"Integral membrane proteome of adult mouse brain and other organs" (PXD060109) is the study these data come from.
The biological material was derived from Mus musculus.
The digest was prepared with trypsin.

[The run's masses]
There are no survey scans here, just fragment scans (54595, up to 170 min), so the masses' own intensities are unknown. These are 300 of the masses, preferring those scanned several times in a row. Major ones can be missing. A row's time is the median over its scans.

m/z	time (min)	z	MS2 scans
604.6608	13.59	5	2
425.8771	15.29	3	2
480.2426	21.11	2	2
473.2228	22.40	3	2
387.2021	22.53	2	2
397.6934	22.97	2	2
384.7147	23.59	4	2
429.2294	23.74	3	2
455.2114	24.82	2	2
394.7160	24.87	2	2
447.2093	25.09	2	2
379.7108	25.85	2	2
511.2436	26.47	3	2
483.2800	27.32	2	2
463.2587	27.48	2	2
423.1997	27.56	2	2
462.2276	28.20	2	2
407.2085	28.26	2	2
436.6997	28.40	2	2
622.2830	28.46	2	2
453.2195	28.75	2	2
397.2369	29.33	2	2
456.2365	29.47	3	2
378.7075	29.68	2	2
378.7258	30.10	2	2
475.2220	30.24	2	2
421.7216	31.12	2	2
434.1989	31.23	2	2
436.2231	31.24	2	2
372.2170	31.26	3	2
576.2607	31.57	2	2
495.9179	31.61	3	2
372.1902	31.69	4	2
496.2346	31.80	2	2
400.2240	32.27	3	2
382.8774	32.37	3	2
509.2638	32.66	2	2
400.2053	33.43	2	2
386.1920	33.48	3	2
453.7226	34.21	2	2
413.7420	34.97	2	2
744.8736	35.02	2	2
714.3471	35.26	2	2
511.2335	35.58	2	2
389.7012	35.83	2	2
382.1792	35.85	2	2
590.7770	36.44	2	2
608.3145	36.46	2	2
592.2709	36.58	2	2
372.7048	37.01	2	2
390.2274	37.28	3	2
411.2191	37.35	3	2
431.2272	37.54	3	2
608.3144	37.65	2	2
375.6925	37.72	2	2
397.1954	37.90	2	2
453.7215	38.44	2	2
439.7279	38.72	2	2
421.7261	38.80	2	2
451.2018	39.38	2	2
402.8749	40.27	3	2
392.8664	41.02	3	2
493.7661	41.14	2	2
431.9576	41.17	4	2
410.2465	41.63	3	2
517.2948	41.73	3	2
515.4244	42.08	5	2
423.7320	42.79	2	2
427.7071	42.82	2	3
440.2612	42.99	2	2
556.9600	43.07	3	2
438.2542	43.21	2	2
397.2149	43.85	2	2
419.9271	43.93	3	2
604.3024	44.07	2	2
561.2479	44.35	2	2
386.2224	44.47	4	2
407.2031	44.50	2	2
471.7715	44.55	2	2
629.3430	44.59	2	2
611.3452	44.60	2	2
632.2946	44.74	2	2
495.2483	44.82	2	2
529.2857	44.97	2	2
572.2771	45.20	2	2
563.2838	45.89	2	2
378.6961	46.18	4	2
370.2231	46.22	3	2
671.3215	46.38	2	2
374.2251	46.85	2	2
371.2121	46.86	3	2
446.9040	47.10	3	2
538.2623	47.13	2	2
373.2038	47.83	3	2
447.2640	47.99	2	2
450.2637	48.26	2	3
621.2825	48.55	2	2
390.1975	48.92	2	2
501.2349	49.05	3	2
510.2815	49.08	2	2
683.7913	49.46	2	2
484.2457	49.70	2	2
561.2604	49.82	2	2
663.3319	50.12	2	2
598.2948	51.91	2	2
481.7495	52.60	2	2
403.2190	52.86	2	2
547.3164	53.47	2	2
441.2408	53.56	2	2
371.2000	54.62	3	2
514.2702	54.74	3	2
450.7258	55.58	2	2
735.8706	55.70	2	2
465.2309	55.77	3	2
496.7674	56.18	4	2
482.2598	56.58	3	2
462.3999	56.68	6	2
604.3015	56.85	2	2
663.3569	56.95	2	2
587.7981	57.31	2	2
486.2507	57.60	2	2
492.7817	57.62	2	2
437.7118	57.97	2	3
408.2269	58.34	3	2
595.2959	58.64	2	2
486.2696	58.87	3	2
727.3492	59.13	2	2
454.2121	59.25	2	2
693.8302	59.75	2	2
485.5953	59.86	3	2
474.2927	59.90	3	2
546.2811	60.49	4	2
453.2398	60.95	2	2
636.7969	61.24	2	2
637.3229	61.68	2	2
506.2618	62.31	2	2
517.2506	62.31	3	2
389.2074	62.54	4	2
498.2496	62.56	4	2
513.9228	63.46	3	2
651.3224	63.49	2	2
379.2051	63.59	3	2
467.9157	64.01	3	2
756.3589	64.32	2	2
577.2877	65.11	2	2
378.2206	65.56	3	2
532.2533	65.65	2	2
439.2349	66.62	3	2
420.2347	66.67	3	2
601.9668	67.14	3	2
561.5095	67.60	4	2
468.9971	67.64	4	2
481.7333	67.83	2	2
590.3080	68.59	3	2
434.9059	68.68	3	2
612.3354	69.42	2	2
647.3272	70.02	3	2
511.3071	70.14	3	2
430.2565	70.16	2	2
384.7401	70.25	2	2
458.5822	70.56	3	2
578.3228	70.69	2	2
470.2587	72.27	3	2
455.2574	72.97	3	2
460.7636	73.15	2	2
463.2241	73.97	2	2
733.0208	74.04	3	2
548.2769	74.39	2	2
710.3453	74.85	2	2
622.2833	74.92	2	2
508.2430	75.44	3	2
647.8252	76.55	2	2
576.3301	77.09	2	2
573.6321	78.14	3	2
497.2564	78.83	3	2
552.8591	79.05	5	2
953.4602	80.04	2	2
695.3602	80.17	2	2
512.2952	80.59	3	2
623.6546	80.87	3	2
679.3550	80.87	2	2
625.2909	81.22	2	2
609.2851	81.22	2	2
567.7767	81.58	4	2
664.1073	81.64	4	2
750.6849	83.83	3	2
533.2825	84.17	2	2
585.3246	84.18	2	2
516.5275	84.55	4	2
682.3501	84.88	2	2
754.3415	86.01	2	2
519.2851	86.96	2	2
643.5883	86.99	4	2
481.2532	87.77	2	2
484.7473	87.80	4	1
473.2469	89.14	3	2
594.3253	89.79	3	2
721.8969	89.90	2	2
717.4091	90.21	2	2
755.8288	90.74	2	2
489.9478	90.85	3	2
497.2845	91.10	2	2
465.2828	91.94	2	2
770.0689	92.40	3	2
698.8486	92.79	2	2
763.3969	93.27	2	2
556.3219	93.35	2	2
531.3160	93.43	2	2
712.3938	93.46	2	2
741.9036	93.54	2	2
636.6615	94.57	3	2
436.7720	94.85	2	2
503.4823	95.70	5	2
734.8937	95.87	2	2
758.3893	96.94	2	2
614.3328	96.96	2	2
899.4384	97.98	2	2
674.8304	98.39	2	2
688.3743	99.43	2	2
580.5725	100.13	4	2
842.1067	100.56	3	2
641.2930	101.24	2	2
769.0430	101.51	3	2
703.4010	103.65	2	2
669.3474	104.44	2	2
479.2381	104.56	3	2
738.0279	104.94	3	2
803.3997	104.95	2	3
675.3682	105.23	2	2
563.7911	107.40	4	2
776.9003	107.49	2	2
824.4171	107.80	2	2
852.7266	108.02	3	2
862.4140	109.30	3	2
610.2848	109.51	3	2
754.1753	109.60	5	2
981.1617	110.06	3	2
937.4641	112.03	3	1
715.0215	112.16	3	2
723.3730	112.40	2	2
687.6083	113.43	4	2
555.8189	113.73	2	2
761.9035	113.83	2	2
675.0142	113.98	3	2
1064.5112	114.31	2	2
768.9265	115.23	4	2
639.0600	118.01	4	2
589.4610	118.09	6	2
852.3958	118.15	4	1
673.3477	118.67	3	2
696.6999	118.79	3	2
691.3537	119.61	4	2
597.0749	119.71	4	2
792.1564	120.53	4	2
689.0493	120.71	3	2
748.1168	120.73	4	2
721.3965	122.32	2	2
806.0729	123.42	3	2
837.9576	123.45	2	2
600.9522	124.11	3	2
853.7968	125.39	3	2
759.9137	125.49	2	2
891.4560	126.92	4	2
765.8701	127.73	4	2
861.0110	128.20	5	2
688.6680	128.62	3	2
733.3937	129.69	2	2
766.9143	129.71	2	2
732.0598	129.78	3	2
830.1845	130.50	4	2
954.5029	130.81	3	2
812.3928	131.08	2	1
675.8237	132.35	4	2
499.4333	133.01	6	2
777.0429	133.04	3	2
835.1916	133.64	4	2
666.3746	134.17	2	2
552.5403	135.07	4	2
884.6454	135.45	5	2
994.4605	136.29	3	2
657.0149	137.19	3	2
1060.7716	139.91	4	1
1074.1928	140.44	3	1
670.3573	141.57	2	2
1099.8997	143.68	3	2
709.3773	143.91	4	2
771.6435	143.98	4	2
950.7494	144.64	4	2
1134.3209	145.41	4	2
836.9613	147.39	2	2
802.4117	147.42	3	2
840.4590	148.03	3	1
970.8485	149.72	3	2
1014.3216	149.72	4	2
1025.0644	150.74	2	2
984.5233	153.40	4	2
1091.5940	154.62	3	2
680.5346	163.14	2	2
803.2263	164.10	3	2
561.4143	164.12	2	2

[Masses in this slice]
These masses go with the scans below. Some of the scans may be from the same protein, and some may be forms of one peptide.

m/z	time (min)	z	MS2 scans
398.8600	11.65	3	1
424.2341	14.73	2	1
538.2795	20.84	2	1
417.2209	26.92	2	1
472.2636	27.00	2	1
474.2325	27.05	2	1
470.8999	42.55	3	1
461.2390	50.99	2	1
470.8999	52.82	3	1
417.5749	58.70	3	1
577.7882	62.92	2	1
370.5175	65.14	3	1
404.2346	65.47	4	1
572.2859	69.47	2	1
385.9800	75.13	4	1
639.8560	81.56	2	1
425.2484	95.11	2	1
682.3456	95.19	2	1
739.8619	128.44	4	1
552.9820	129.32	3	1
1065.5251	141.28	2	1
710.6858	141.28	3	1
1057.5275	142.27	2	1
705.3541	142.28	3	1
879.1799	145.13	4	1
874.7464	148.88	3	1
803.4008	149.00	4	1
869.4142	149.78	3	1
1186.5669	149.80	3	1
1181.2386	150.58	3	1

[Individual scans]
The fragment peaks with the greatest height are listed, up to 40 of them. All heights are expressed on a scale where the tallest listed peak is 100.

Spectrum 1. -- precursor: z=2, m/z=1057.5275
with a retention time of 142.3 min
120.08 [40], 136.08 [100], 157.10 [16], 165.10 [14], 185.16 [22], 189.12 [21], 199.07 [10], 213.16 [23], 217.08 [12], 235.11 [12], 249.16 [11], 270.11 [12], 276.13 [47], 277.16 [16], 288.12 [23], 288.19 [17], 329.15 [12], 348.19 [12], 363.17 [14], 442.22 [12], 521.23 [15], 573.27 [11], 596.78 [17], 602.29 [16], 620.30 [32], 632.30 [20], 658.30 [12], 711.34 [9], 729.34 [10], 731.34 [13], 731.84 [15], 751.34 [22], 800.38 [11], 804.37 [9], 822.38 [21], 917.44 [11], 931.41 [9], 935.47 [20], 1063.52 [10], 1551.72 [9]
Matched peaks: 120.08 immonium F, 136.08 immonium Y, 157.10 int. VG, 185.16 int. LV-CO, 189.12 y2, 199.07 int. SE-H2O, 213.16 int. LV, 217.08 int. SE, 235.11 int. AY, 270.11 int. EAS-H2O, 276.13 b2, 288.12 int. EAS, 288.19 y3, 329.15 int. QEA, 348.19 int. AYL, 363.17 b3, 521.23 b5, 602.29 b6-H2O, 620.30 b6, 751.34 b7, 804.37 b8-H2O, 822.38 b8, 935.47 b9, 1063.52 b10
Best candidate: FQSSAVMALQEASEAYLVGL
Conf.: secure, 99%
Protein: Histone H3.2 (H3c2, P84228)

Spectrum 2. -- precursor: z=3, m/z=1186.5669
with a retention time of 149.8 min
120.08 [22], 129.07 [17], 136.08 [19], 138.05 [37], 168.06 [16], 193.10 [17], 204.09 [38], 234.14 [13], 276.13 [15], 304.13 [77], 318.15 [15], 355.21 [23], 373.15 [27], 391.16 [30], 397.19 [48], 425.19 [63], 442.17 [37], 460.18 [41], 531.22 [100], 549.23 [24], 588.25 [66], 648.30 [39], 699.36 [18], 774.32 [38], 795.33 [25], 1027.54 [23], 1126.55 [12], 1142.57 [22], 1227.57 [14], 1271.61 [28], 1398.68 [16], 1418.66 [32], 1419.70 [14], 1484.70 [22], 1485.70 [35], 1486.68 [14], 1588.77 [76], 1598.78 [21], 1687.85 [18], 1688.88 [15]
Matched peaks: 120.08 immonium F, 136.08 immonium Y, 276.13 a2, 304.13 b2, 318.15 int. AVM[+15.9949], 355.21 y3, 373.15 b3-H2O, 391.16 b3, 460.18 b4-H2O, 531.22 b5-H2O, 549.23 b5, 648.30 b6, 699.36 y6, 795.33 b7, 1027.54 y9, 1142.57 y10, 1271.61 y11, 1418.66 y12, 1588.77 y14, 1687.85 y15
Best candidate: [+27.9949]-FQSSAVM[+15.9949]ALQEASEAYLVGLFEDTNLC[+57.0215]AIHAK
Conf.: uncertain, 40%
Not ruled out: other - uncertain, 60%
Protein: Histone H3.2 (H3c2, P84228), if the peptide is right

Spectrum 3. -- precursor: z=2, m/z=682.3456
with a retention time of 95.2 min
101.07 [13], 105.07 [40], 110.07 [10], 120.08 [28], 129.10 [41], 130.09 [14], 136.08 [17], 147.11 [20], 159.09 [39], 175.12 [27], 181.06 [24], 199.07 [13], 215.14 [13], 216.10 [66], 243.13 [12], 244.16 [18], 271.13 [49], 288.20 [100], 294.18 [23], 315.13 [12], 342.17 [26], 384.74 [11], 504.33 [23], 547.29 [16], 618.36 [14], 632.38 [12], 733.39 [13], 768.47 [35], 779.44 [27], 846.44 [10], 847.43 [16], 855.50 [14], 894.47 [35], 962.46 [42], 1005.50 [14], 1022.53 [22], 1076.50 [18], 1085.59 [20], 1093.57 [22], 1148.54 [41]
Matched peaks: 101.07 immonium Q, 120.08 immonium F, 175.12 y1, 243.13 a2, 271.13 b2, 288.20 y2, 315.13 int. AQD, 342.17 b3, 547.29 y9^2+, 632.38 y5, 779.44 y6, 894.47 y7, 1005.50 y8-NH3, 1022.53 y8, 1076.50 b9, 1093.57 y9
Best candidate: [+27.9949]-EIAQDFKTDLR
Conf.: favoured, 75%
Not ruled out: other - outside chance, 25%
Protein: Histone H3.2 (H3c2, P84228) (or a close relative), if the peptide is right

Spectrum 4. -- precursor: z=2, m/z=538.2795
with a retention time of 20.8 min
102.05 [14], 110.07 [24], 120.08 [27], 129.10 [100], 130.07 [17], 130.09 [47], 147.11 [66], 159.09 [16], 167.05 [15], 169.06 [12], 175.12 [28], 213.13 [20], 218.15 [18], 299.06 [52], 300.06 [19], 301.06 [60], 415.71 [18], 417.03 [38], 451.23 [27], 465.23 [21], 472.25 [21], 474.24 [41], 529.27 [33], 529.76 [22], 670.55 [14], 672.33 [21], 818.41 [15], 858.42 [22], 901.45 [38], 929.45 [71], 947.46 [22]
Matched peaks: 102.05 immonium E, 129.10 y1-H2O, 130.09 y1-NH3, 147.11 y1, 159.09 immonium W, 218.15 y2, 465.23 b7^2+, 529.27 parent-H2O^2+, 529.76 parent-NH3^2+, 672.33 b5, 818.41 y6, 858.42 b6, 901.45 a7, 929.45 b7, 947.46 y7
Best candidate: KEREEWAK
Conf.: secure, 99%
Protein: Cytochrome b-c1 complex subunit 7 (Uqcrb, Q9D855)

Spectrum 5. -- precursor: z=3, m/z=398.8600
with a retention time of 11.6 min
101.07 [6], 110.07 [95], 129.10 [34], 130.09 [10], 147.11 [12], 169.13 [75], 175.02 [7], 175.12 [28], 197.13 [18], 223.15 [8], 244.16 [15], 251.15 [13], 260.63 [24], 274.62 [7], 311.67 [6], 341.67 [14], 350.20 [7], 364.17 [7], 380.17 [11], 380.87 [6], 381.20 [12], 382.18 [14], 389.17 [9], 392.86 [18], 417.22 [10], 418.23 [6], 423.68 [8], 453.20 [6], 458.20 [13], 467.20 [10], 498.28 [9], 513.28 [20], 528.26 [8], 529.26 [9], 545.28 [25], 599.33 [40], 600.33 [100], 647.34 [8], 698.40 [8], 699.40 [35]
Matched peaks: 101.07 immonium Q, 110.07 immonium H, 129.10 y1-H2O, 130.09 y1-NH3, 147.11 y1, 223.15 a2, 244.16 y2, 251.15 b2, 274.62 b4^2+, 380.17 b6-H2O^2+, 389.17 b6^2+, 392.86 parent-H2O^3+, 418.23 y4, 423.68 b7-H2O^2+, 467.20 b8-H2O^2+, 529.26 y9^2+, 647.34 y6
Best candidate: HLC[+57.0215]HTQSSPK
Conf.: secure, 99%
Protein: T-cell-specific surface glycoprotein CD28 (Cd28, P31041)

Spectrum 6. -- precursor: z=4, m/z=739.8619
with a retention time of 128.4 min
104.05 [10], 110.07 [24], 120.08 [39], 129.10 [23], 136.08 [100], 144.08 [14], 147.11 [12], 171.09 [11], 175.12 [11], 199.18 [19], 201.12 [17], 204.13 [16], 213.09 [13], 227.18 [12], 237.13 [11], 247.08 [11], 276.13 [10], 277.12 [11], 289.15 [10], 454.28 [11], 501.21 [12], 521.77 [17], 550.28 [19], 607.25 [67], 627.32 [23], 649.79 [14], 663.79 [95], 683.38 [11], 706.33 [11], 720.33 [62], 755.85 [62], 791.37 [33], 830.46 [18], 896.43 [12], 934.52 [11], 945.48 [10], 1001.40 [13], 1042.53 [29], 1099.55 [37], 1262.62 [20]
Matched peaks: 110.07 immonium H, 120.08 immonium F, 129.10 y1-H2O, 136.08 immonium Y, 147.11 y1, 199.18 int. LL-CO, 204.13 y2, 213.09 int. DP, 227.18 int. LL, 237.13 b2, 454.28 y4, 501.21 b8^2+, 521.77 y9^2+, 550.28 y10^2+, 607.25 b10^2+, 663.79 b11^2+, 683.38 y6, 720.33 b12^2+, 755.85 b13^2+, 791.37 b14^2+, 945.48 y8, 1001.40 b8, 1042.53 y9, 1099.55 y10, 1262.62 y11
Best candidate: HVFDHYSDPDLLAALYGPDFTQHLGK
Conf.: secure, 99%
Protein: Tumor necrosis factor alpha-induced protein 8-like protein 2 (Tnfaip8l2, Q9D8Y7)

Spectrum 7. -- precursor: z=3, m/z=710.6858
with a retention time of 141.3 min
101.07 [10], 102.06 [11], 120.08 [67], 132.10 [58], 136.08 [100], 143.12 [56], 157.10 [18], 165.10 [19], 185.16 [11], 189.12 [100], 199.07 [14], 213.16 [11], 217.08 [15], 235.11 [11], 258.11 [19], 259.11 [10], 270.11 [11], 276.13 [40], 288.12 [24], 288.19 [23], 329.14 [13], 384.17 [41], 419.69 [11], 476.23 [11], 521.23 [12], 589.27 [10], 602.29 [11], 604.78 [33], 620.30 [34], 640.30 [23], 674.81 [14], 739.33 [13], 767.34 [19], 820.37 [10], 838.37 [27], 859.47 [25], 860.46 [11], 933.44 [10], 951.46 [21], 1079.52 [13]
Compared with scan 1, the neutral mass is about 16.00 Da heavier. The peaks in common include scan 1's b2, b5, b6, y2 and y3. Shifted by that mass: that scan's b7 to 767.34, b8 to 838.37, b9 to 951.46, b10 to 1079.52.
Matched peaks: 101.07 immonium Q, 102.06 immonium E, 120.08 immonium F, 132.10 y1, 136.08 immonium Y, 157.10 int. VG, 185.16 int. LV-CO, 189.12 y2, 199.07 int. SE-H2O, 213.16 int. LV, 217.08 int. SE, 235.11 int. AY, 258.11 int. QE, 259.11 b2-NH3, 270.11 int. EAS-H2O, 276.13 b2, 288.12 int. EAS, 288.19 y3, 329.14 int. QEA, 521.23 b5, 602.29 b6-H2O, 620.30 b6, 767.34 b7, 820.37 b8-H2O, 838.37 b8, 933.44 b9-H2O, 951.46 b9, 1079.52 b10
Best candidate: FQSSAVM[+15.9949]ALQEASEAYLVGL
Conf.: secure, 99%
Protein: Histone H3.2 (H3c2, P84228)

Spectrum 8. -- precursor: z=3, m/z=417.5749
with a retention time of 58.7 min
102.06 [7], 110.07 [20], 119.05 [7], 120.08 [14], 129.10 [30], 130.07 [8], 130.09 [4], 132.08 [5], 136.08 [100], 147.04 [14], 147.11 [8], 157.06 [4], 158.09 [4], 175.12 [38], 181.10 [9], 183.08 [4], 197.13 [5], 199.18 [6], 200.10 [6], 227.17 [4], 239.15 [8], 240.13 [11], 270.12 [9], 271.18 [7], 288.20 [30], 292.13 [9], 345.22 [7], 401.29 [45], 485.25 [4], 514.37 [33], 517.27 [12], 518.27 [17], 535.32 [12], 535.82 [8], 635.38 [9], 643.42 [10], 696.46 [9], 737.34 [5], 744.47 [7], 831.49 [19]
Matched peaks: 102.06 immonium E, 136.08 immonium Y, 158.09 y1-NH3, 175.12 y1, 199.18 int. LL-CO, 227.17 int. LL, 271.18 y2-NH3, 288.20 y2, 292.13 b2, 401.29 y3, 514.37 y4, 535.32 y9-H2O^2+, 535.82 y9-NH3^2+, 643.42 y5, 737.34 b6, 744.47 y6, 831.49 y7
Best candidate: YQKSTELLIR
Conf.: secure, 99%
Protein: Histone H3.2 (H3c2, P84228) (or a close relative)

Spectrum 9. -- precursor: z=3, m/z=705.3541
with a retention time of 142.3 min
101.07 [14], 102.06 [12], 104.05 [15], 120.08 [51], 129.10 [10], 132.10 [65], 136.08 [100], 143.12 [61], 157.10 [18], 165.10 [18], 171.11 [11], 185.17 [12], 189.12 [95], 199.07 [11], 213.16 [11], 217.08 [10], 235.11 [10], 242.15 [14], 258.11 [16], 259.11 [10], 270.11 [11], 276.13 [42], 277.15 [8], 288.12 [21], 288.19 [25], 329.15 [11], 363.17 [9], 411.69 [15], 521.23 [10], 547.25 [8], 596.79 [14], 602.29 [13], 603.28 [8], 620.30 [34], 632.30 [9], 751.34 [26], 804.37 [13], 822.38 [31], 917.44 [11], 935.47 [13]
Same neutral mass as scan 1, at another charge and at about the same time. Shared peaks include that scan's b3, b5, b6, b7, b8, b9, y2 and y3.
Matched peaks: 101.07 immonium Q, 102.06 immonium E, 104.05 immonium M, 120.08 immonium F, 129.10 int. VG-CO, 132.10 y1, 136.08 immonium Y, 157.10 int. VG, 171.11 y2-H2O, 185.17 int. LV-CO, 189.12 y2, 199.07 int. SE-H2O, 213.16 int. LV, 217.08 int. SE, 235.11 int. AY, 242.15 int. LQ, 258.11 int. QE, 259.11 b2-NH3, 270.11 int. EAS-H2O, 276.13 b2, 277.15 int. YL, 288.12 int. EAS, 288.19 y3, 329.15 int. QEA, 363.17 b3, 521.23 b5, 602.29 b6-H2O, 620.30 b6, 751.34 b7, 804.37 b8-H2O, 822.38 b8, 917.44 b9-H2O, 935.47 b9
Best candidate: FQSSAVMALQEASEAYLVGL
Conf.: secure, 99%
Protein: Histone H3.2 (H3c2, P84228)

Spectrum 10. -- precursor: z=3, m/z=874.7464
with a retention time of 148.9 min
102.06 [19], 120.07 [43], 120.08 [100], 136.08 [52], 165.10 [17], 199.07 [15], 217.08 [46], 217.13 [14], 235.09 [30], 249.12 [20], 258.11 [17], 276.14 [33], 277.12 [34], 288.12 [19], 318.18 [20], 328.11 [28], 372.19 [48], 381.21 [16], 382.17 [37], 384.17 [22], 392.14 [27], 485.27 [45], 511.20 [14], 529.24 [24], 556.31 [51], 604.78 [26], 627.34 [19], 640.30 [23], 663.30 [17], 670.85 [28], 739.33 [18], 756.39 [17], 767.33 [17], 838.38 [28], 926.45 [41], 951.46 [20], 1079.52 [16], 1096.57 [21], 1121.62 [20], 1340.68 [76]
Relative to scan 7, this peptide measures about 492.18 Da heavier. Recurring here: that scan's b2, b7, b8, b9 and b10.
Matched peaks: 102.06 y1-H2O, 120.07 y1, 120.08 immonium F, 136.08 immonium Y, 217.08 y2-H2O, 235.09 y2, 276.14 b2, 288.12 int. EAS, 318.18 int. GLF, 392.14 int. FED, 511.20 y4, 663.30 y6-H2O, 767.33 b7, 838.38 b8, 951.46 b9, 1079.52 b10
Best candidate: FQSSAVM[+15.9949]ALQEASEAYLVGLFEDT
Conf.: probable, 90%
Protein: Histone H3.2 (H3c2, P84228)

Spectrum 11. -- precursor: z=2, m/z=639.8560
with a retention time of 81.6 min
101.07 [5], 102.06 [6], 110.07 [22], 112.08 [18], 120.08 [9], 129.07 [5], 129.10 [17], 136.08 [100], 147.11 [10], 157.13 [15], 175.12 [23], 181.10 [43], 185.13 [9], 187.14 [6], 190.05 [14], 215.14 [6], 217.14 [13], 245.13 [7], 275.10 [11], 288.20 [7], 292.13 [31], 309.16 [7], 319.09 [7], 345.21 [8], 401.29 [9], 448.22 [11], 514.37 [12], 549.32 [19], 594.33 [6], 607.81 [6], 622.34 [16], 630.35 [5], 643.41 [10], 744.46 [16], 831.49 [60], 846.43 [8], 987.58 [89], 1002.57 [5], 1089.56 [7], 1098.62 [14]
Relative to scan 8, the neutral mass is about 27.99 Da heavier. Recurring here: that scan's b2, y1, y2, y3, y4, y5, y6 and y7.
Matched peaks: 101.07 immonium Q, 102.06 immonium E, 136.08 immonium Y, 175.12 y1, 275.10 b2-NH3, 288.20 y2, 292.13 b2, 401.29 y3, 448.22 b3, 514.37 y4, 549.32 y9-H2O^2+, 643.41 y5, 744.46 y6, 831.49 y7, 987.58 y8, 1098.62 y9-NH3
Best candidate: YQK[+27.9949]STELLIR
Conf.: probable, 90%
Protein: Histone H3.2 (H3c2, P84228) (or a close relative)

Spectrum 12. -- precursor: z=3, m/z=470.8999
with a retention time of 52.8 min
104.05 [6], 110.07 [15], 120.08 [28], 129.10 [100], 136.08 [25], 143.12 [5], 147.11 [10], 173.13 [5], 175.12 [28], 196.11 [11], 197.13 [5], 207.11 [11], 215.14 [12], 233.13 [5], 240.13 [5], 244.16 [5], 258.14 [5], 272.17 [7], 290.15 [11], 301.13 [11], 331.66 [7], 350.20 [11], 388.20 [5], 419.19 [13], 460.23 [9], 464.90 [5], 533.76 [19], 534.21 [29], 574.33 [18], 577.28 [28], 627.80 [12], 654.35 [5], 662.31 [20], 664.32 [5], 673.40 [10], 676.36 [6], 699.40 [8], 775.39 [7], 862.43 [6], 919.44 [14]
Matched peaks: 120.08 immonium F, 129.10 a1, 175.12 y1, 240.13 b2-H2O, 258.14 b2, 290.15 y2, 331.66 y5^2+, 388.20 y6^2+, 419.19 y3, 460.23 y8^2+, 464.90 parent-H2O^3+, 533.76 y9^2+, 534.21 y4, 577.28 y10^2+, 627.80 y11^2+, 662.31 y5, 775.39 y6, 862.43 y7, 919.44 y8
Best candidate: [+27.9949]-KTSFGSLKDEDR
Conf.: uncertain, 50%
Not ruled out: K[+27.9949]TSFGSLKDEDR - outside chance, 25%; KT[+27.9949]SFGSLKDEDR - outside chance, 10%
Localization is not certain.
Protein: NADH dehydrogenase [ubiquinone] flavoprotein 1, mitochondrial (Ndufv1, Q91YT0)

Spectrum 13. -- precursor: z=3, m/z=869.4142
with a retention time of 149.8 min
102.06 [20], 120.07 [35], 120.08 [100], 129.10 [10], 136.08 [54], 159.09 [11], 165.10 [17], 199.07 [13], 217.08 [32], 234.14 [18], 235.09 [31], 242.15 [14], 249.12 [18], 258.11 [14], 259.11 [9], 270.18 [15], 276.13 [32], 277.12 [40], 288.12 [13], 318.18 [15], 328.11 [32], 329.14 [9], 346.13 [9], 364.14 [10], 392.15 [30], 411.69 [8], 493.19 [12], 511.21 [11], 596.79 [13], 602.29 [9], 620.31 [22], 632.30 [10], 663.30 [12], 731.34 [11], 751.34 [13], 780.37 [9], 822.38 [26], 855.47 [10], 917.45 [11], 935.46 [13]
Relative to scan 10, this peptide measures about 16.00 Da lighter. The peaks in common include scan 10's b2, y1, y2 and y4. Shifted by that mass: scan 10's b7 to 751.34, b8 to 822.38, b9 to 935.46.
Matched peaks: 102.06 y1-H2O, 120.07 y1, 120.08 immonium F, 136.08 immonium Y, 217.08 y2-H2O, 235.09 y2, 242.15 int. LQ, 249.12 int. FE-CO, 258.11 int. QE, 259.11 b2-NH3, 270.18 int. LVG, 276.13 b2, 277.12 int. FE, 288.12 int. EAS, 318.18 int. GLF, 329.14 int. QEA, 346.13 y3-H2O, 364.14 y3, 392.15 int. FED, 493.19 y4-H2O, 511.21 y4, 602.29 b6-H2O, 620.31 b6, 663.30 y6-H2O, 751.34 b7, 780.37 y7, 822.38 b8, 917.45 b9-H2O, 935.46 b9
Best candidate: FQSSAVMALQEASEAYLVGLFEDT
Conf.: probable, 90%
Protein: Histone H3.2 (H3c2, P84228)

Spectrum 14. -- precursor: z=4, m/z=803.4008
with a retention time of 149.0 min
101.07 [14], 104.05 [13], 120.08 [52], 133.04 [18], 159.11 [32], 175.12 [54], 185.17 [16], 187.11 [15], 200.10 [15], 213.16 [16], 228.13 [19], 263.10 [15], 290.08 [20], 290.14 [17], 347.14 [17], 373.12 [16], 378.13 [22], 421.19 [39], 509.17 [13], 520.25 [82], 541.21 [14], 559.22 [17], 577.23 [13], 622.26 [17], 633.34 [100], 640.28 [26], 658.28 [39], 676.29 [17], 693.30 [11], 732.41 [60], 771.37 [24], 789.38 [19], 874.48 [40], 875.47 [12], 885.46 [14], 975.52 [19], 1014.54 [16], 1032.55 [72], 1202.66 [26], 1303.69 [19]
Matched peaks: 101.07 immonium Q, 104.05 immonium M, 120.08 immonium F, 133.04 immonium C(cam), 159.11 a2, 175.12 y1, 185.17 int. VL-CO, 187.11 b2, 200.10 int. QA, 213.16 int. VL, 228.13 int. VQ, 263.10 int. DF, 290.08 int. C[+57.0215]E, 290.14 y2, 347.14 b3, 378.13 int. DFD, 421.19 y3, 509.17 int. MDFD, 520.25 y4, 559.22 b5-H2O, 577.23 b5, 633.34 y5, 658.28 b6-H2O, 676.29 b6, 732.41 y6, 771.37 b7-H2O, 789.38 b7, 874.48 y8, 975.52 y9, 1014.54 y10-H2O, 1032.55 y10, 1202.66 y12, 1303.69 y13
Best candidate: SVC[+57.0215]ETVLMDFDALVQAQTGLGTAAVIVMDR
Conf.: secure, 99%
Protein: NADH dehydrogenase [ubiquinone] flavoprotein 1, mitochondrial (Ndufv1, Q91YT0)

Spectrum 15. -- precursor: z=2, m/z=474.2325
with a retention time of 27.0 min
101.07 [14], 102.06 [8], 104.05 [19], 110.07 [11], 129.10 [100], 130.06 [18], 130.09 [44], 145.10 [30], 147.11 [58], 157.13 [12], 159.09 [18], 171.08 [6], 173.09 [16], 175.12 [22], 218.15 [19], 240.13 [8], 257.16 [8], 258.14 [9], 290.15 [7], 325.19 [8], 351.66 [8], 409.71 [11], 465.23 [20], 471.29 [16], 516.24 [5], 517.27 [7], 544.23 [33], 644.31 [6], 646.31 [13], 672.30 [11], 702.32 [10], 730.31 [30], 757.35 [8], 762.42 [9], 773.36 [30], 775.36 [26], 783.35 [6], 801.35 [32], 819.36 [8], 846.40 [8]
Compared with scan 4, this peptide measures about 128.09 Da lighter. Shared peaks include that scan's y1 and y2. Moved by the same mass: that scan's b5 to 544.23 (b4 here), b6 to 730.31 (b5 here), b7 to 801.35 (b6 here).
Matched peaks: 102.06 a1, 129.10 y1-H2O, 130.09 y1-NH3, 147.11 y1, 159.09 immonium W, 218.15 y2, 409.71 y6^2+, 465.23 parent-H2O^2+, 516.24 y4-NH3, 544.23 b4, 644.31 y5-H2O, 702.32 a5, 730.31 b5, 773.36 a6, 783.35 b6-H2O, 801.35 b6
Best candidate: EREEWAK
Conf.: probable, 95%
Protein: Cytochrome b-c1 complex subunit 7 (Uqcrb, Q9D855)

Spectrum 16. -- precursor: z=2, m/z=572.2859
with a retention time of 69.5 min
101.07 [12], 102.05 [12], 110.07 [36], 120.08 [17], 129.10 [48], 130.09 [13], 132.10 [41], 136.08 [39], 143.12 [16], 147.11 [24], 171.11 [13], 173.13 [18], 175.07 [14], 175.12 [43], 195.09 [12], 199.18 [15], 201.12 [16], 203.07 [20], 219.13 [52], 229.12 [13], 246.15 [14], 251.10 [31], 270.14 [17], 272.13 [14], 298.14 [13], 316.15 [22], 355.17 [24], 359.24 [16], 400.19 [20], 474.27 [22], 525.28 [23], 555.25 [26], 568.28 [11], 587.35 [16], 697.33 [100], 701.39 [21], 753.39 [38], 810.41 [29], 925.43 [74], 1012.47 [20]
Matched peaks: 102.05 immonium E, 132.10 y1, 201.12 y2-H2O, 219.13 y2, 298.14 int. PAE, 316.15 y3-H2O, 400.19 b4, 697.33 b7, 810.41 b8, 925.43 b9, 1012.47 b10
Best candidate: GDARPAEIDSL
Conf.: secure, 99%
Protein: NADH dehydrogenase [ubiquinone] flavoprotein 1, mitochondrial (Ndufv1, Q91YT0)

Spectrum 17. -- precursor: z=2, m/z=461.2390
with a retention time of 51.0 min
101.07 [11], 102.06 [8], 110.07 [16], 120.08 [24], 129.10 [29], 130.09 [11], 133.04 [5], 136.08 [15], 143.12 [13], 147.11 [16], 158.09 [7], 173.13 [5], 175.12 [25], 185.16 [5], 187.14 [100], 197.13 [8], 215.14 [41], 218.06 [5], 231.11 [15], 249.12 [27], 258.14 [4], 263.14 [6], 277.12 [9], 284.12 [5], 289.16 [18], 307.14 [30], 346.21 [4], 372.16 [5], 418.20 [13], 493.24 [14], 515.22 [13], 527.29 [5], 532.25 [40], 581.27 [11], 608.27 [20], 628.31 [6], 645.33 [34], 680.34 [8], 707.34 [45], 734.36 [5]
Matched peaks: 129.10 y1-H2O, 130.09 y1-NH3, 133.04 immonium C(cam), 147.11 y1, 187.14 a2, 197.13 b2-H2O, 215.14 b2, 307.14 y2, 493.24 y4, 608.27 y5, 707.34 y6
Best candidate: TLVDSVC[+57.0215]K
Conf.: secure, 99%
Protein: Transmembrane protein 135 (Tmem135, Q9CYV5)

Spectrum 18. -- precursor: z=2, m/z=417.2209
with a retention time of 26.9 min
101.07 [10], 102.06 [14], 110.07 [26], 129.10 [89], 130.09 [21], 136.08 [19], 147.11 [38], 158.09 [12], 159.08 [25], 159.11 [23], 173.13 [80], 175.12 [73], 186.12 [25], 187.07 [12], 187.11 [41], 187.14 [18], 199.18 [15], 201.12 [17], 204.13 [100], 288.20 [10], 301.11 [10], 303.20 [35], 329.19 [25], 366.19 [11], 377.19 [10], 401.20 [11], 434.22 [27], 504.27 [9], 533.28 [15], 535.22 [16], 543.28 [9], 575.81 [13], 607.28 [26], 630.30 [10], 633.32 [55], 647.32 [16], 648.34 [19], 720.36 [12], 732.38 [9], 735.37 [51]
Matched peaks: -
Best candidate: unidentified

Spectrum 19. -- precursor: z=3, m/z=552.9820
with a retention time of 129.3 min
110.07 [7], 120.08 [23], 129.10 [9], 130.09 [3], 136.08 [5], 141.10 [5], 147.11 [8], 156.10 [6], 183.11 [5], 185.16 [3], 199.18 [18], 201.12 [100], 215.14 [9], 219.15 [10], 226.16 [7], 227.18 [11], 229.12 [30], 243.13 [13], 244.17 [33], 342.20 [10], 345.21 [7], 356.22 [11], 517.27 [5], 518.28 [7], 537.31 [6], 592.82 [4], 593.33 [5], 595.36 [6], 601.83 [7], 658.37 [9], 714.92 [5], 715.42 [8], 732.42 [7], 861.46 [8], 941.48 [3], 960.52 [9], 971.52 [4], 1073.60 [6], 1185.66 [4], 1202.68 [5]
Matched peaks: 110.07 immonium H, 129.10 y1-H2O, 130.09 y1-NH3, 147.11 y1, 199.18 int. IL-CO, 201.12 a2, 215.14 int. LT, 226.16 y2-H2O, 227.18 int. IL, 229.12 b2, 243.13 int. LE, 244.17 y2, 342.20 b3, 345.21 y3, 356.22 int. LLE, 537.31 y9^2+, 592.82 y10-H2O^2+, 593.33 y10-H2O^2+ 13C, 595.36 y5, 601.83 y10^2+, 658.37 y11^2+, 714.92 y12^2+, 715.42 y12^2+ 13C, 732.42 y6, 861.46 y7, 960.52 y8, 1073.60 y9
Best candidate: DILLELVEHHLTPK
Conf.: secure, 99%
Protein: Tumor necrosis factor alpha-induced protein 8-like protein 2 (Tnfaip8l2, Q9D8Y7)

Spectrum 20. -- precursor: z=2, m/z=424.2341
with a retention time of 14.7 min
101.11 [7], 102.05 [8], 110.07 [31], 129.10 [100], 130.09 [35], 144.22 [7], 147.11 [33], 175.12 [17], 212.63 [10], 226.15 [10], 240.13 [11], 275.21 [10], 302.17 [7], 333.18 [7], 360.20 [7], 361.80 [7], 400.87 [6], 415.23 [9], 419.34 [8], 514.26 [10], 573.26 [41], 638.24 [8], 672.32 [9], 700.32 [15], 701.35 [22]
Matched peaks: -
Best candidate: unknown

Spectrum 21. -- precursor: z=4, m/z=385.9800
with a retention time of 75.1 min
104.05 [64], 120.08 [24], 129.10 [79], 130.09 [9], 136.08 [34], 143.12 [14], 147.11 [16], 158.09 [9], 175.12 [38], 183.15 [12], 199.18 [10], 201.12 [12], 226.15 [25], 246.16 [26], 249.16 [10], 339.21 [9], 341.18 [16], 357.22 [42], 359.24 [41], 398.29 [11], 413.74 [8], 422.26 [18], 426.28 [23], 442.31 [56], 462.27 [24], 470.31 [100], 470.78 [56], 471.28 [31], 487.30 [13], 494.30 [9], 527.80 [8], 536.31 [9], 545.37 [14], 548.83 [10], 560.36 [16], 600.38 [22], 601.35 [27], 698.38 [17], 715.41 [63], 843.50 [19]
Matched peaks: 104.05 immonium M, 120.08 b2-NH3^2+, 158.09 y1-NH3, 175.12 y1, 201.12 int. VT, 226.15 int. PK, 246.16 y2, 339.21 b3-H2O, 341.18 int. PKD, 357.22 b3, 359.24 y3, 413.74 y7-NH3^2+, 422.26 y7^2+, 442.31 a4, 462.27 y12^3+, 470.31 b4, 470.78 y8^2+, 487.30 y4, 527.80 b9^2+, 600.38 y5, 601.35 b5, 698.38 y6-NH3, 715.41 y6, 843.50 y7
Best candidate: RVTIMPKDIQLAR
Conf.: secure, 99%
Protein: Histone H3.2 (H3c2, P84228) (or a close relative)

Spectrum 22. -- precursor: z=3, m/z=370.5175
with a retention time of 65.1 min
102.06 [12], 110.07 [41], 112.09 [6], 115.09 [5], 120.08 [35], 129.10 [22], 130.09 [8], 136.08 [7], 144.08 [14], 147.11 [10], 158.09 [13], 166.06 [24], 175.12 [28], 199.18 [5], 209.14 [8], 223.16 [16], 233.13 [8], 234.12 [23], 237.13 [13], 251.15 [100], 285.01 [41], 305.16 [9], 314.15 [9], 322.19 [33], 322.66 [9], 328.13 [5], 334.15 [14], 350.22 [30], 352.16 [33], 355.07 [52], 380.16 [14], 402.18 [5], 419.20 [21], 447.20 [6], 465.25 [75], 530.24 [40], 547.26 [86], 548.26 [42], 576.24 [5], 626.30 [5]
Matched peaks: -
Best candidate: unassigned

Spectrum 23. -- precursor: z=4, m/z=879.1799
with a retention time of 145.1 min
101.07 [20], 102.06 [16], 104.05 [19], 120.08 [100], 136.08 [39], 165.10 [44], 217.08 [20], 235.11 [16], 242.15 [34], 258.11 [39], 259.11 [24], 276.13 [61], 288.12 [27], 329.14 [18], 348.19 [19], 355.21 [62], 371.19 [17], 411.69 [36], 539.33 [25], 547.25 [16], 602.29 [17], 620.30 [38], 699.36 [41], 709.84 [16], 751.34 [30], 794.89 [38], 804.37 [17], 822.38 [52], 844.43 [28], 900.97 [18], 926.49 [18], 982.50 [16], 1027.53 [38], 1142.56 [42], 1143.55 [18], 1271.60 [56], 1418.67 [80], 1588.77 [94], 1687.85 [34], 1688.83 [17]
Compared with scan 13, the neutral mass is about 907.47 Da heavier. Shared peaks include scan 13's b2, b6, b7 and b8. Shifted by that mass: scan 13's y1 to 1027.53 (y9 here), y2 to 1142.56 (y10 here), y3 to 1271.60 (y11 here), y4 to 1418.67 (y12 here), y7 to 1687.85 (y15 here).
Matched peaks: 101.07 immonium Q, 102.06 immonium E, 104.05 immonium M, 120.08 immonium F, 136.08 immonium Y, 217.08 int. SE, 235.11 int. AY, 242.15 int. LQ, 258.11 int. QE, 259.11 b2-NH3, 276.13 b2, 288.12 int. EAS, 329.14 int. QEA, 348.19 int. AYL, 355.21 y3, 371.19 int. LQE, 539.33 y5, 602.29 b6-H2O, 620.30 b6, 699.36 y6, 709.84 y12^2+, 751.34 b7, 794.89 y14^2+, 804.37 b8-H2O, 822.38 b8, 844.43 y15^2+, 900.97 y16^2+, 926.49 y8, 982.50 y17^2+, 1027.53 y9, 1142.56 y10, 1271.60 y11, 1418.67 y12, 1588.77 y14, 1687.85 y15
Best candidate: FQSSAVMALQEASEAYLVGLFEDTNLC[+57.0215]AIHAK
Conf.: secure, 99%
Protein: Histone H3.2 (H3c2, P84228)

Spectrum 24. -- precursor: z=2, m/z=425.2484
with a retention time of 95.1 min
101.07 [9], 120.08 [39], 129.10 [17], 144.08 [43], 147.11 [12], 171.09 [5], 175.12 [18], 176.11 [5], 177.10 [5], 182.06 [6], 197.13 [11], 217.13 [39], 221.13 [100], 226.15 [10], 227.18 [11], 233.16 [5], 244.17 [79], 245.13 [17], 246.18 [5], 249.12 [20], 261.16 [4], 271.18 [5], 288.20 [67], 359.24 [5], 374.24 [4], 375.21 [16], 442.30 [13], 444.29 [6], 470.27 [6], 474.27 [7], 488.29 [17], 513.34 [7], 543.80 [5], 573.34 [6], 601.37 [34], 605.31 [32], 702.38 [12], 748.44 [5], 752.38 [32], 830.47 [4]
Matched peaks: 120.08 immonium F, 129.10 y1-H2O, 147.11 y1, 221.13 a2, 226.15 y2-H2O, 227.18 int. LL, 233.16 int. FL-CO, 244.17 y2, 249.12 b2, 261.16 int. FL, 374.24 int. FLL, 375.21 y3, 488.29 y4, 601.37 y5, 748.44 y6
Best candidate: TFLLMPK
Conf.: secure, 99%
Protein: Equilibrative nucleobase transporter 1 (Slc43a3, A2AVZ9)

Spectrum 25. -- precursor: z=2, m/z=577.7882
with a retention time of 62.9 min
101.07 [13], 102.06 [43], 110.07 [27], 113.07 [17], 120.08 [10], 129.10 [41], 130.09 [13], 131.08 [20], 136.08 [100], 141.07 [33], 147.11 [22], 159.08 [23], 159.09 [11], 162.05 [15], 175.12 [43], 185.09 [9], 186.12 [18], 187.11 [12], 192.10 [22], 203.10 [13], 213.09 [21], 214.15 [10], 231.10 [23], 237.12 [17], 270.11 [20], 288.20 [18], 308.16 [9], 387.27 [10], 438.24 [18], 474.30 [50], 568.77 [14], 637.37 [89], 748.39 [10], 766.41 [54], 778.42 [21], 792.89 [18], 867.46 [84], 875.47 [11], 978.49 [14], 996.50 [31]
Matched peaks: 102.06 immonium E, 131.08 a2, 136.08 immonium Y, 141.07 b2-H2O, 159.08 b2, 175.12 y1, 187.11 int. SV, 203.10 int. TE-CO, 213.09 int. TE-H2O, 231.10 int. TE, 270.11 b3-H2O, 288.20 y2, 387.27 y3, 474.30 y4, 637.37 y5, 748.39 y6-H2O, 766.41 y6, 867.46 y7, 978.49 y8-H2O, 996.50 y8
Best candidate: GTETEYSVLR
Conf.: secure, 99%
Protein: Germinal center-associated signaling and motility protein (Gcsam, Q6RFH4)

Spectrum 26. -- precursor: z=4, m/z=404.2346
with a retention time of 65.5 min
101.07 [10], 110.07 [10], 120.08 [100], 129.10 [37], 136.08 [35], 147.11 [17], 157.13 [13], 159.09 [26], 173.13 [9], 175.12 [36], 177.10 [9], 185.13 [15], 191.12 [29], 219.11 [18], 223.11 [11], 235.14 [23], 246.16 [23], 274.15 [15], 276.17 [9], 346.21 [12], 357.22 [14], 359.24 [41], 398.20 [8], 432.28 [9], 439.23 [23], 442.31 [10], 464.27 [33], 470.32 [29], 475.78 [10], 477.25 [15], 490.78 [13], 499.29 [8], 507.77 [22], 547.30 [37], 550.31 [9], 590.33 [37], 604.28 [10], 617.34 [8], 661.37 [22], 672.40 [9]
Against scan 21, the neutral mass is about 73.02 Da heavier. The peaks in common include that scan's b3, y1, y2 and y3.
Matched peaks: 101.07 immonium Q, 120.08 b2-NH3^2+, 175.12 y1, 246.16 y2, 357.22 b3, 359.24 y3, 398.20 int. PK[+57.0215]D, 490.78 y8-NH3^2+, 499.29 y8^2+, 507.77 b8^2+, 617.34 b5
Best candidate: RVTIM[+15.9949]PK[+57.0215]DIQLAR
Conf.: uncertain, 60%
Not ruled out: RVTIM[+15.9949]PKD[+57.0215]IQLAR - outside chance, 15%; other - outside chance, 25%
Localization is not certain.
Protein: Histone H3.2 (H3c2, P84228) (or a close relative), if the peptide is right

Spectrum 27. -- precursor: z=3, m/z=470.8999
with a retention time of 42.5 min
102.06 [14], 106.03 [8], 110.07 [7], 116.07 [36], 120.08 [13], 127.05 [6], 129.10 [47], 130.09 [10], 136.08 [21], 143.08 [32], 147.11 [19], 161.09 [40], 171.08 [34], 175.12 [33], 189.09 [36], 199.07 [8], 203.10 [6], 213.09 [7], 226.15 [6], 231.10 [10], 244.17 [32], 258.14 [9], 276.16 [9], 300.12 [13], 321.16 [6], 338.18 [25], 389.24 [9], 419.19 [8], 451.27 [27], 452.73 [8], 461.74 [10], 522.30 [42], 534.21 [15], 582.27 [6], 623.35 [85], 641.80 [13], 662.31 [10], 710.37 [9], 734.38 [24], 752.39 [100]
Matched peaks: 102.06 immonium E, 120.08 immonium F, 175.12 y1, 258.14 b2, 419.19 y3, 534.21 y4, 641.80 y11^2+, 662.31 y5
Best candidate: KT[+27.9949]SFGSLKDEDR
Conf.: outside chance, 20%
Not ruled out: KTSFGS[+27.9949]LKDEDR - outside chance, 10%; KTS[+27.9949]FGSLKDEDR - outside chance, 10%; other - uncertain, 60%
Localization is not certain.
Protein: NADH dehydrogenase [ubiquinone] flavoprotein 1, mitochondrial (Ndufv1, Q91YT0), if the peptide is right

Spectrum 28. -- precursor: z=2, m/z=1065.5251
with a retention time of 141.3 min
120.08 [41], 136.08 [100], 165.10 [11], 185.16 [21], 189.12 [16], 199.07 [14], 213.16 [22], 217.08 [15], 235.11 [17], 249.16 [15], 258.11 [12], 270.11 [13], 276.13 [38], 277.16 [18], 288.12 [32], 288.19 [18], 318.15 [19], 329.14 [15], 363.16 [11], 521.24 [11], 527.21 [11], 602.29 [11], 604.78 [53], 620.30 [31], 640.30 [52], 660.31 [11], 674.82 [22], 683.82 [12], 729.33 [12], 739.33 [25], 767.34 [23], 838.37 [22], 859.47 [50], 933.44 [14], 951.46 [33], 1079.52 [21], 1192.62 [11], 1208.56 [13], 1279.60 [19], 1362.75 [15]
The same neutral mass as scan 7, in a different charge state and at about the same time. Recurring here: scan 7's b5, b6, b7, b8, b9, b10, y2 and y3.
Matched peaks: 120.08 immonium F, 136.08 immonium Y, 185.16 int. LV-CO, 189.12 y2, 199.07 int. SE-H2O, 213.16 int. LV, 217.08 int. SE, 235.11 int. AY, 249.16 int. YL-CO, 258.11 int. QE, 270.11 int. EAS-H2O, 276.13 b2, 277.16 int. YL, 288.12 int. EAS, 288.19 y3, 318.15 int. AVM[+15.9949], 329.14 int. QEA, 363.16 b3, 521.24 b5, 602.29 b6-H2O, 620.30 b6, 767.34 b7, 838.37 b8, 933.44 b9-H2O, 951.46 b9, 1079.52 b10, 1208.56 b11, 1279.60 b12
Best candidate: FQSSAVM[+15.9949]ALQEASEAYLVGL
Conf.: secure, 99%
Protein: Histone H3.2 (H3c2, P84228)

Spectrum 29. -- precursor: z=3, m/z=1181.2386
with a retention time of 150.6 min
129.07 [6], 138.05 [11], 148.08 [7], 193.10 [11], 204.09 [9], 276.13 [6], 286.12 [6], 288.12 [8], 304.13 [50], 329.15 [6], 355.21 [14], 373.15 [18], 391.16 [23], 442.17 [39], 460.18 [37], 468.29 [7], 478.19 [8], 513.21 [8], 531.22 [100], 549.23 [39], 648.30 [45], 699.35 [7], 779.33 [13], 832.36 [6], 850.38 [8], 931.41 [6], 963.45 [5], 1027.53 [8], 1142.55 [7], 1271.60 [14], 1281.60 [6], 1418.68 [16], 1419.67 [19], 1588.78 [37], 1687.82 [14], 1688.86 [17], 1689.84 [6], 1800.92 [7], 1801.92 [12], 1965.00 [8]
Relative to scan 23, the neutral mass is about 28.00 Da heavier. Shared peaks include scan 23's y3, y6, y9, y10, y11, y12, y14 and y15. Shifted by that mass: that scan's b2 to 304.13, b6 to 648.30, b7 to 779.33, b8 to 850.38.
Matched peaks: 148.08 a1, 276.13 a2, 286.12 b2-H2O, 288.12 int. EAS, 304.13 b2, 329.15 int. QEA, 355.21 y3, 373.15 b3-H2O, 391.16 b3, 460.18 b4-H2O, 468.29 y4, 478.19 b4, 531.22 b5-H2O, 549.23 b5, 648.30 b6, 699.35 y6, 779.33 b7, 832.36 b8-H2O, 850.38 b8, 963.45 b9, 1027.53 y9, 1142.55 y10, 1271.60 y11, 1281.60 y23-NH3^2+, 1418.68 y12, 1588.78 y14, 1687.82 y15, 1800.92 y16, 1801.92 y16 13C
Best candidate: [+27.9949]-FQSSAVMALQEASEAYLVGLFEDTNLC[+57.0215]AIHAK
Conf.: probable, 90%
Protein: Histone H3.2 (H3c2, P84228)

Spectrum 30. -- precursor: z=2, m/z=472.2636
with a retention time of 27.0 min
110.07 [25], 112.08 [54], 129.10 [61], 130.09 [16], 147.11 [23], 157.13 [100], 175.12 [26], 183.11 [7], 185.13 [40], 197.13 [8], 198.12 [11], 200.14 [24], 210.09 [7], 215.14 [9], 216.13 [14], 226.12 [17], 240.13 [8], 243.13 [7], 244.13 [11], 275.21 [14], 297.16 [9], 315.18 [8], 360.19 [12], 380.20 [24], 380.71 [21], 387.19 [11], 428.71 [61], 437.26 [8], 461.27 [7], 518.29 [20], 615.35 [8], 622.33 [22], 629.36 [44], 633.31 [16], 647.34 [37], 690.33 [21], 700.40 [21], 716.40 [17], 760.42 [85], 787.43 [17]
Matched peaks: 129.10 a1, 130.09 y1-NH3, 147.11 y1, 216.13 a2, 226.12 b2-H2O, 240.13 int. APA, 244.13 b2, 297.16 b3-H2O, 315.18 y7^2+, 461.27 y5, 629.36 y7, 700.40 y8, 787.43 y9
Best candidate: K[+27.9949]SAPATGGVK
Conf.: outside chance, 25%
Not ruled out: [+27.9949]-KSAPATGGVK - outside chance, 10%; other - favoured, 65%
Localization is not certain.
Protein: Histone H3.2 (H3c2, P84228) (or a close relative), if the peptide is right

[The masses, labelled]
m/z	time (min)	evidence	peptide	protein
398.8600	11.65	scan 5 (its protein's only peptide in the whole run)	HLC[+57.0215]HTQSSPK	Cd28 (rests on one peptide)
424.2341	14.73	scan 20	no label	-
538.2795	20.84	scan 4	KEREEWAK	Uqcrb
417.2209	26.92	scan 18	no label	-
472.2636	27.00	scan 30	K[+27.9949]SAPATGGVK (only a guess)	H3c2 (or a close relative), if the peptide is right
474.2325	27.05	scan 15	EREEWAK	Uqcrb
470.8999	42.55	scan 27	KT[+27.9949]SFGSLKDEDR (only a guess)	Ndufv1, if the peptide is right
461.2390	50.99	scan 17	TLVDSVC[+57.0215]K	Tmem135
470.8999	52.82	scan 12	[+27.9949]-KTSFGSLKDEDR (site uncertain)	Ndufv1
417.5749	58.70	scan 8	YQKSTELLIR	H3c2 (or a close relative)
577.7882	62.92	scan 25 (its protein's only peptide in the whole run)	GTETEYSVLR	Gcsam (rests on one peptide)
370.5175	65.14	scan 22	no label	-
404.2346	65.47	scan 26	RVTIM[+15.9949]PK[+57.0215]DIQLAR (uncertain)	H3c2 (or a close relative), if the peptide is right
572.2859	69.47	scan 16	GDARPAEIDSL	Ndufv1
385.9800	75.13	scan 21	RVTIMPKDIQLAR	H3c2 (or a close relative)
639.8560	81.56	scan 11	YQK[+27.9949]STELLIR	H3c2 (or a close relative)
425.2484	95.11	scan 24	TFLLMPK	Slc43a3
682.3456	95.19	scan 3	[+27.9949]-EIAQDFKTDLR (uncertain)	H3c2 (or a close relative), if the peptide is right
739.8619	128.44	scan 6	HVFDHYSDPDLLAALYGPDFTQHLGK	Tnfaip8l2
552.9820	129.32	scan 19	DILLELVEHHLTPK	Tnfaip8l2
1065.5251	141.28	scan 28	FQSSAVM[+15.9949]ALQEASEAYLVGL	H3c2
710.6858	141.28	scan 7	FQSSAVM[+15.9949]ALQEASEAYLVGL	H3c2
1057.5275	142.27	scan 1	FQSSAVMALQEASEAYLVGL	H3c2
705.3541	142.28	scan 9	FQSSAVMALQEASEAYLVGL	H3c2
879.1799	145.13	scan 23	FQSSAVMALQEASEAYLVGLFEDTNLC[+57.0215]AIHAK	H3c2
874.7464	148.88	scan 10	FQSSAVM[+15.9949]ALQEASEAYLVGLFEDT	H3c2
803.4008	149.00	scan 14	SVC[+57.0215]ETVLMDFDALVQAQTGLGTAAVIVMDR	Ndufv1
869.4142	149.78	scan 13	FQSSAVMALQEASEAYLVGLFEDT	H3c2
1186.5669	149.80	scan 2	[+27.9949]-FQSSAVM[+15.9949]ALQEASEAYLVGLFEDTNLC[+57.0215]AIHAK (only a guess)	H3c2, if the peptide is right
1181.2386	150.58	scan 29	[+27.9949]-FQSSAVMALQEASEAYLVGLFEDTNLC[+57.0215]AIHAK	H3c2

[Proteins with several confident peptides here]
- Scans 1, 7, 8, 9, 10, 11, 13, 21, 23, 28 and 29: 5 peptides of Histone H3.2 (H3c2, P84228). These scans cover residues 55-64 and 85-129 of its 136 residues. 2 of the peptides could also come from a close relative. Scans 2, 3, 26 and 30 may belong here too.
- Scans 4 and 15: 2 peptides of Cytochrome b-c1 complex subunit 7 (Uqcrb, Q9D855). These scans cover residues 103-110 of its 111 residues.
- Scans 6 and 19: 2 peptides of Tumor necrosis factor alpha-induced protein 8-like protein 2 (Tnfaip8l2, Q9D8Y7). These scans cover residues 125-138 and 145-170 of its 184 residues.
- Scans 12, 14 and 16: 3 peptides of NADH dehydrogenase [ubiquinone] flavoprotein 1, mitochondrial (Ndufv1, Q91YT0). These scans cover residues 29-40, 330-359 and 402-412 of its 464 residues. Scan 27 may belong here too.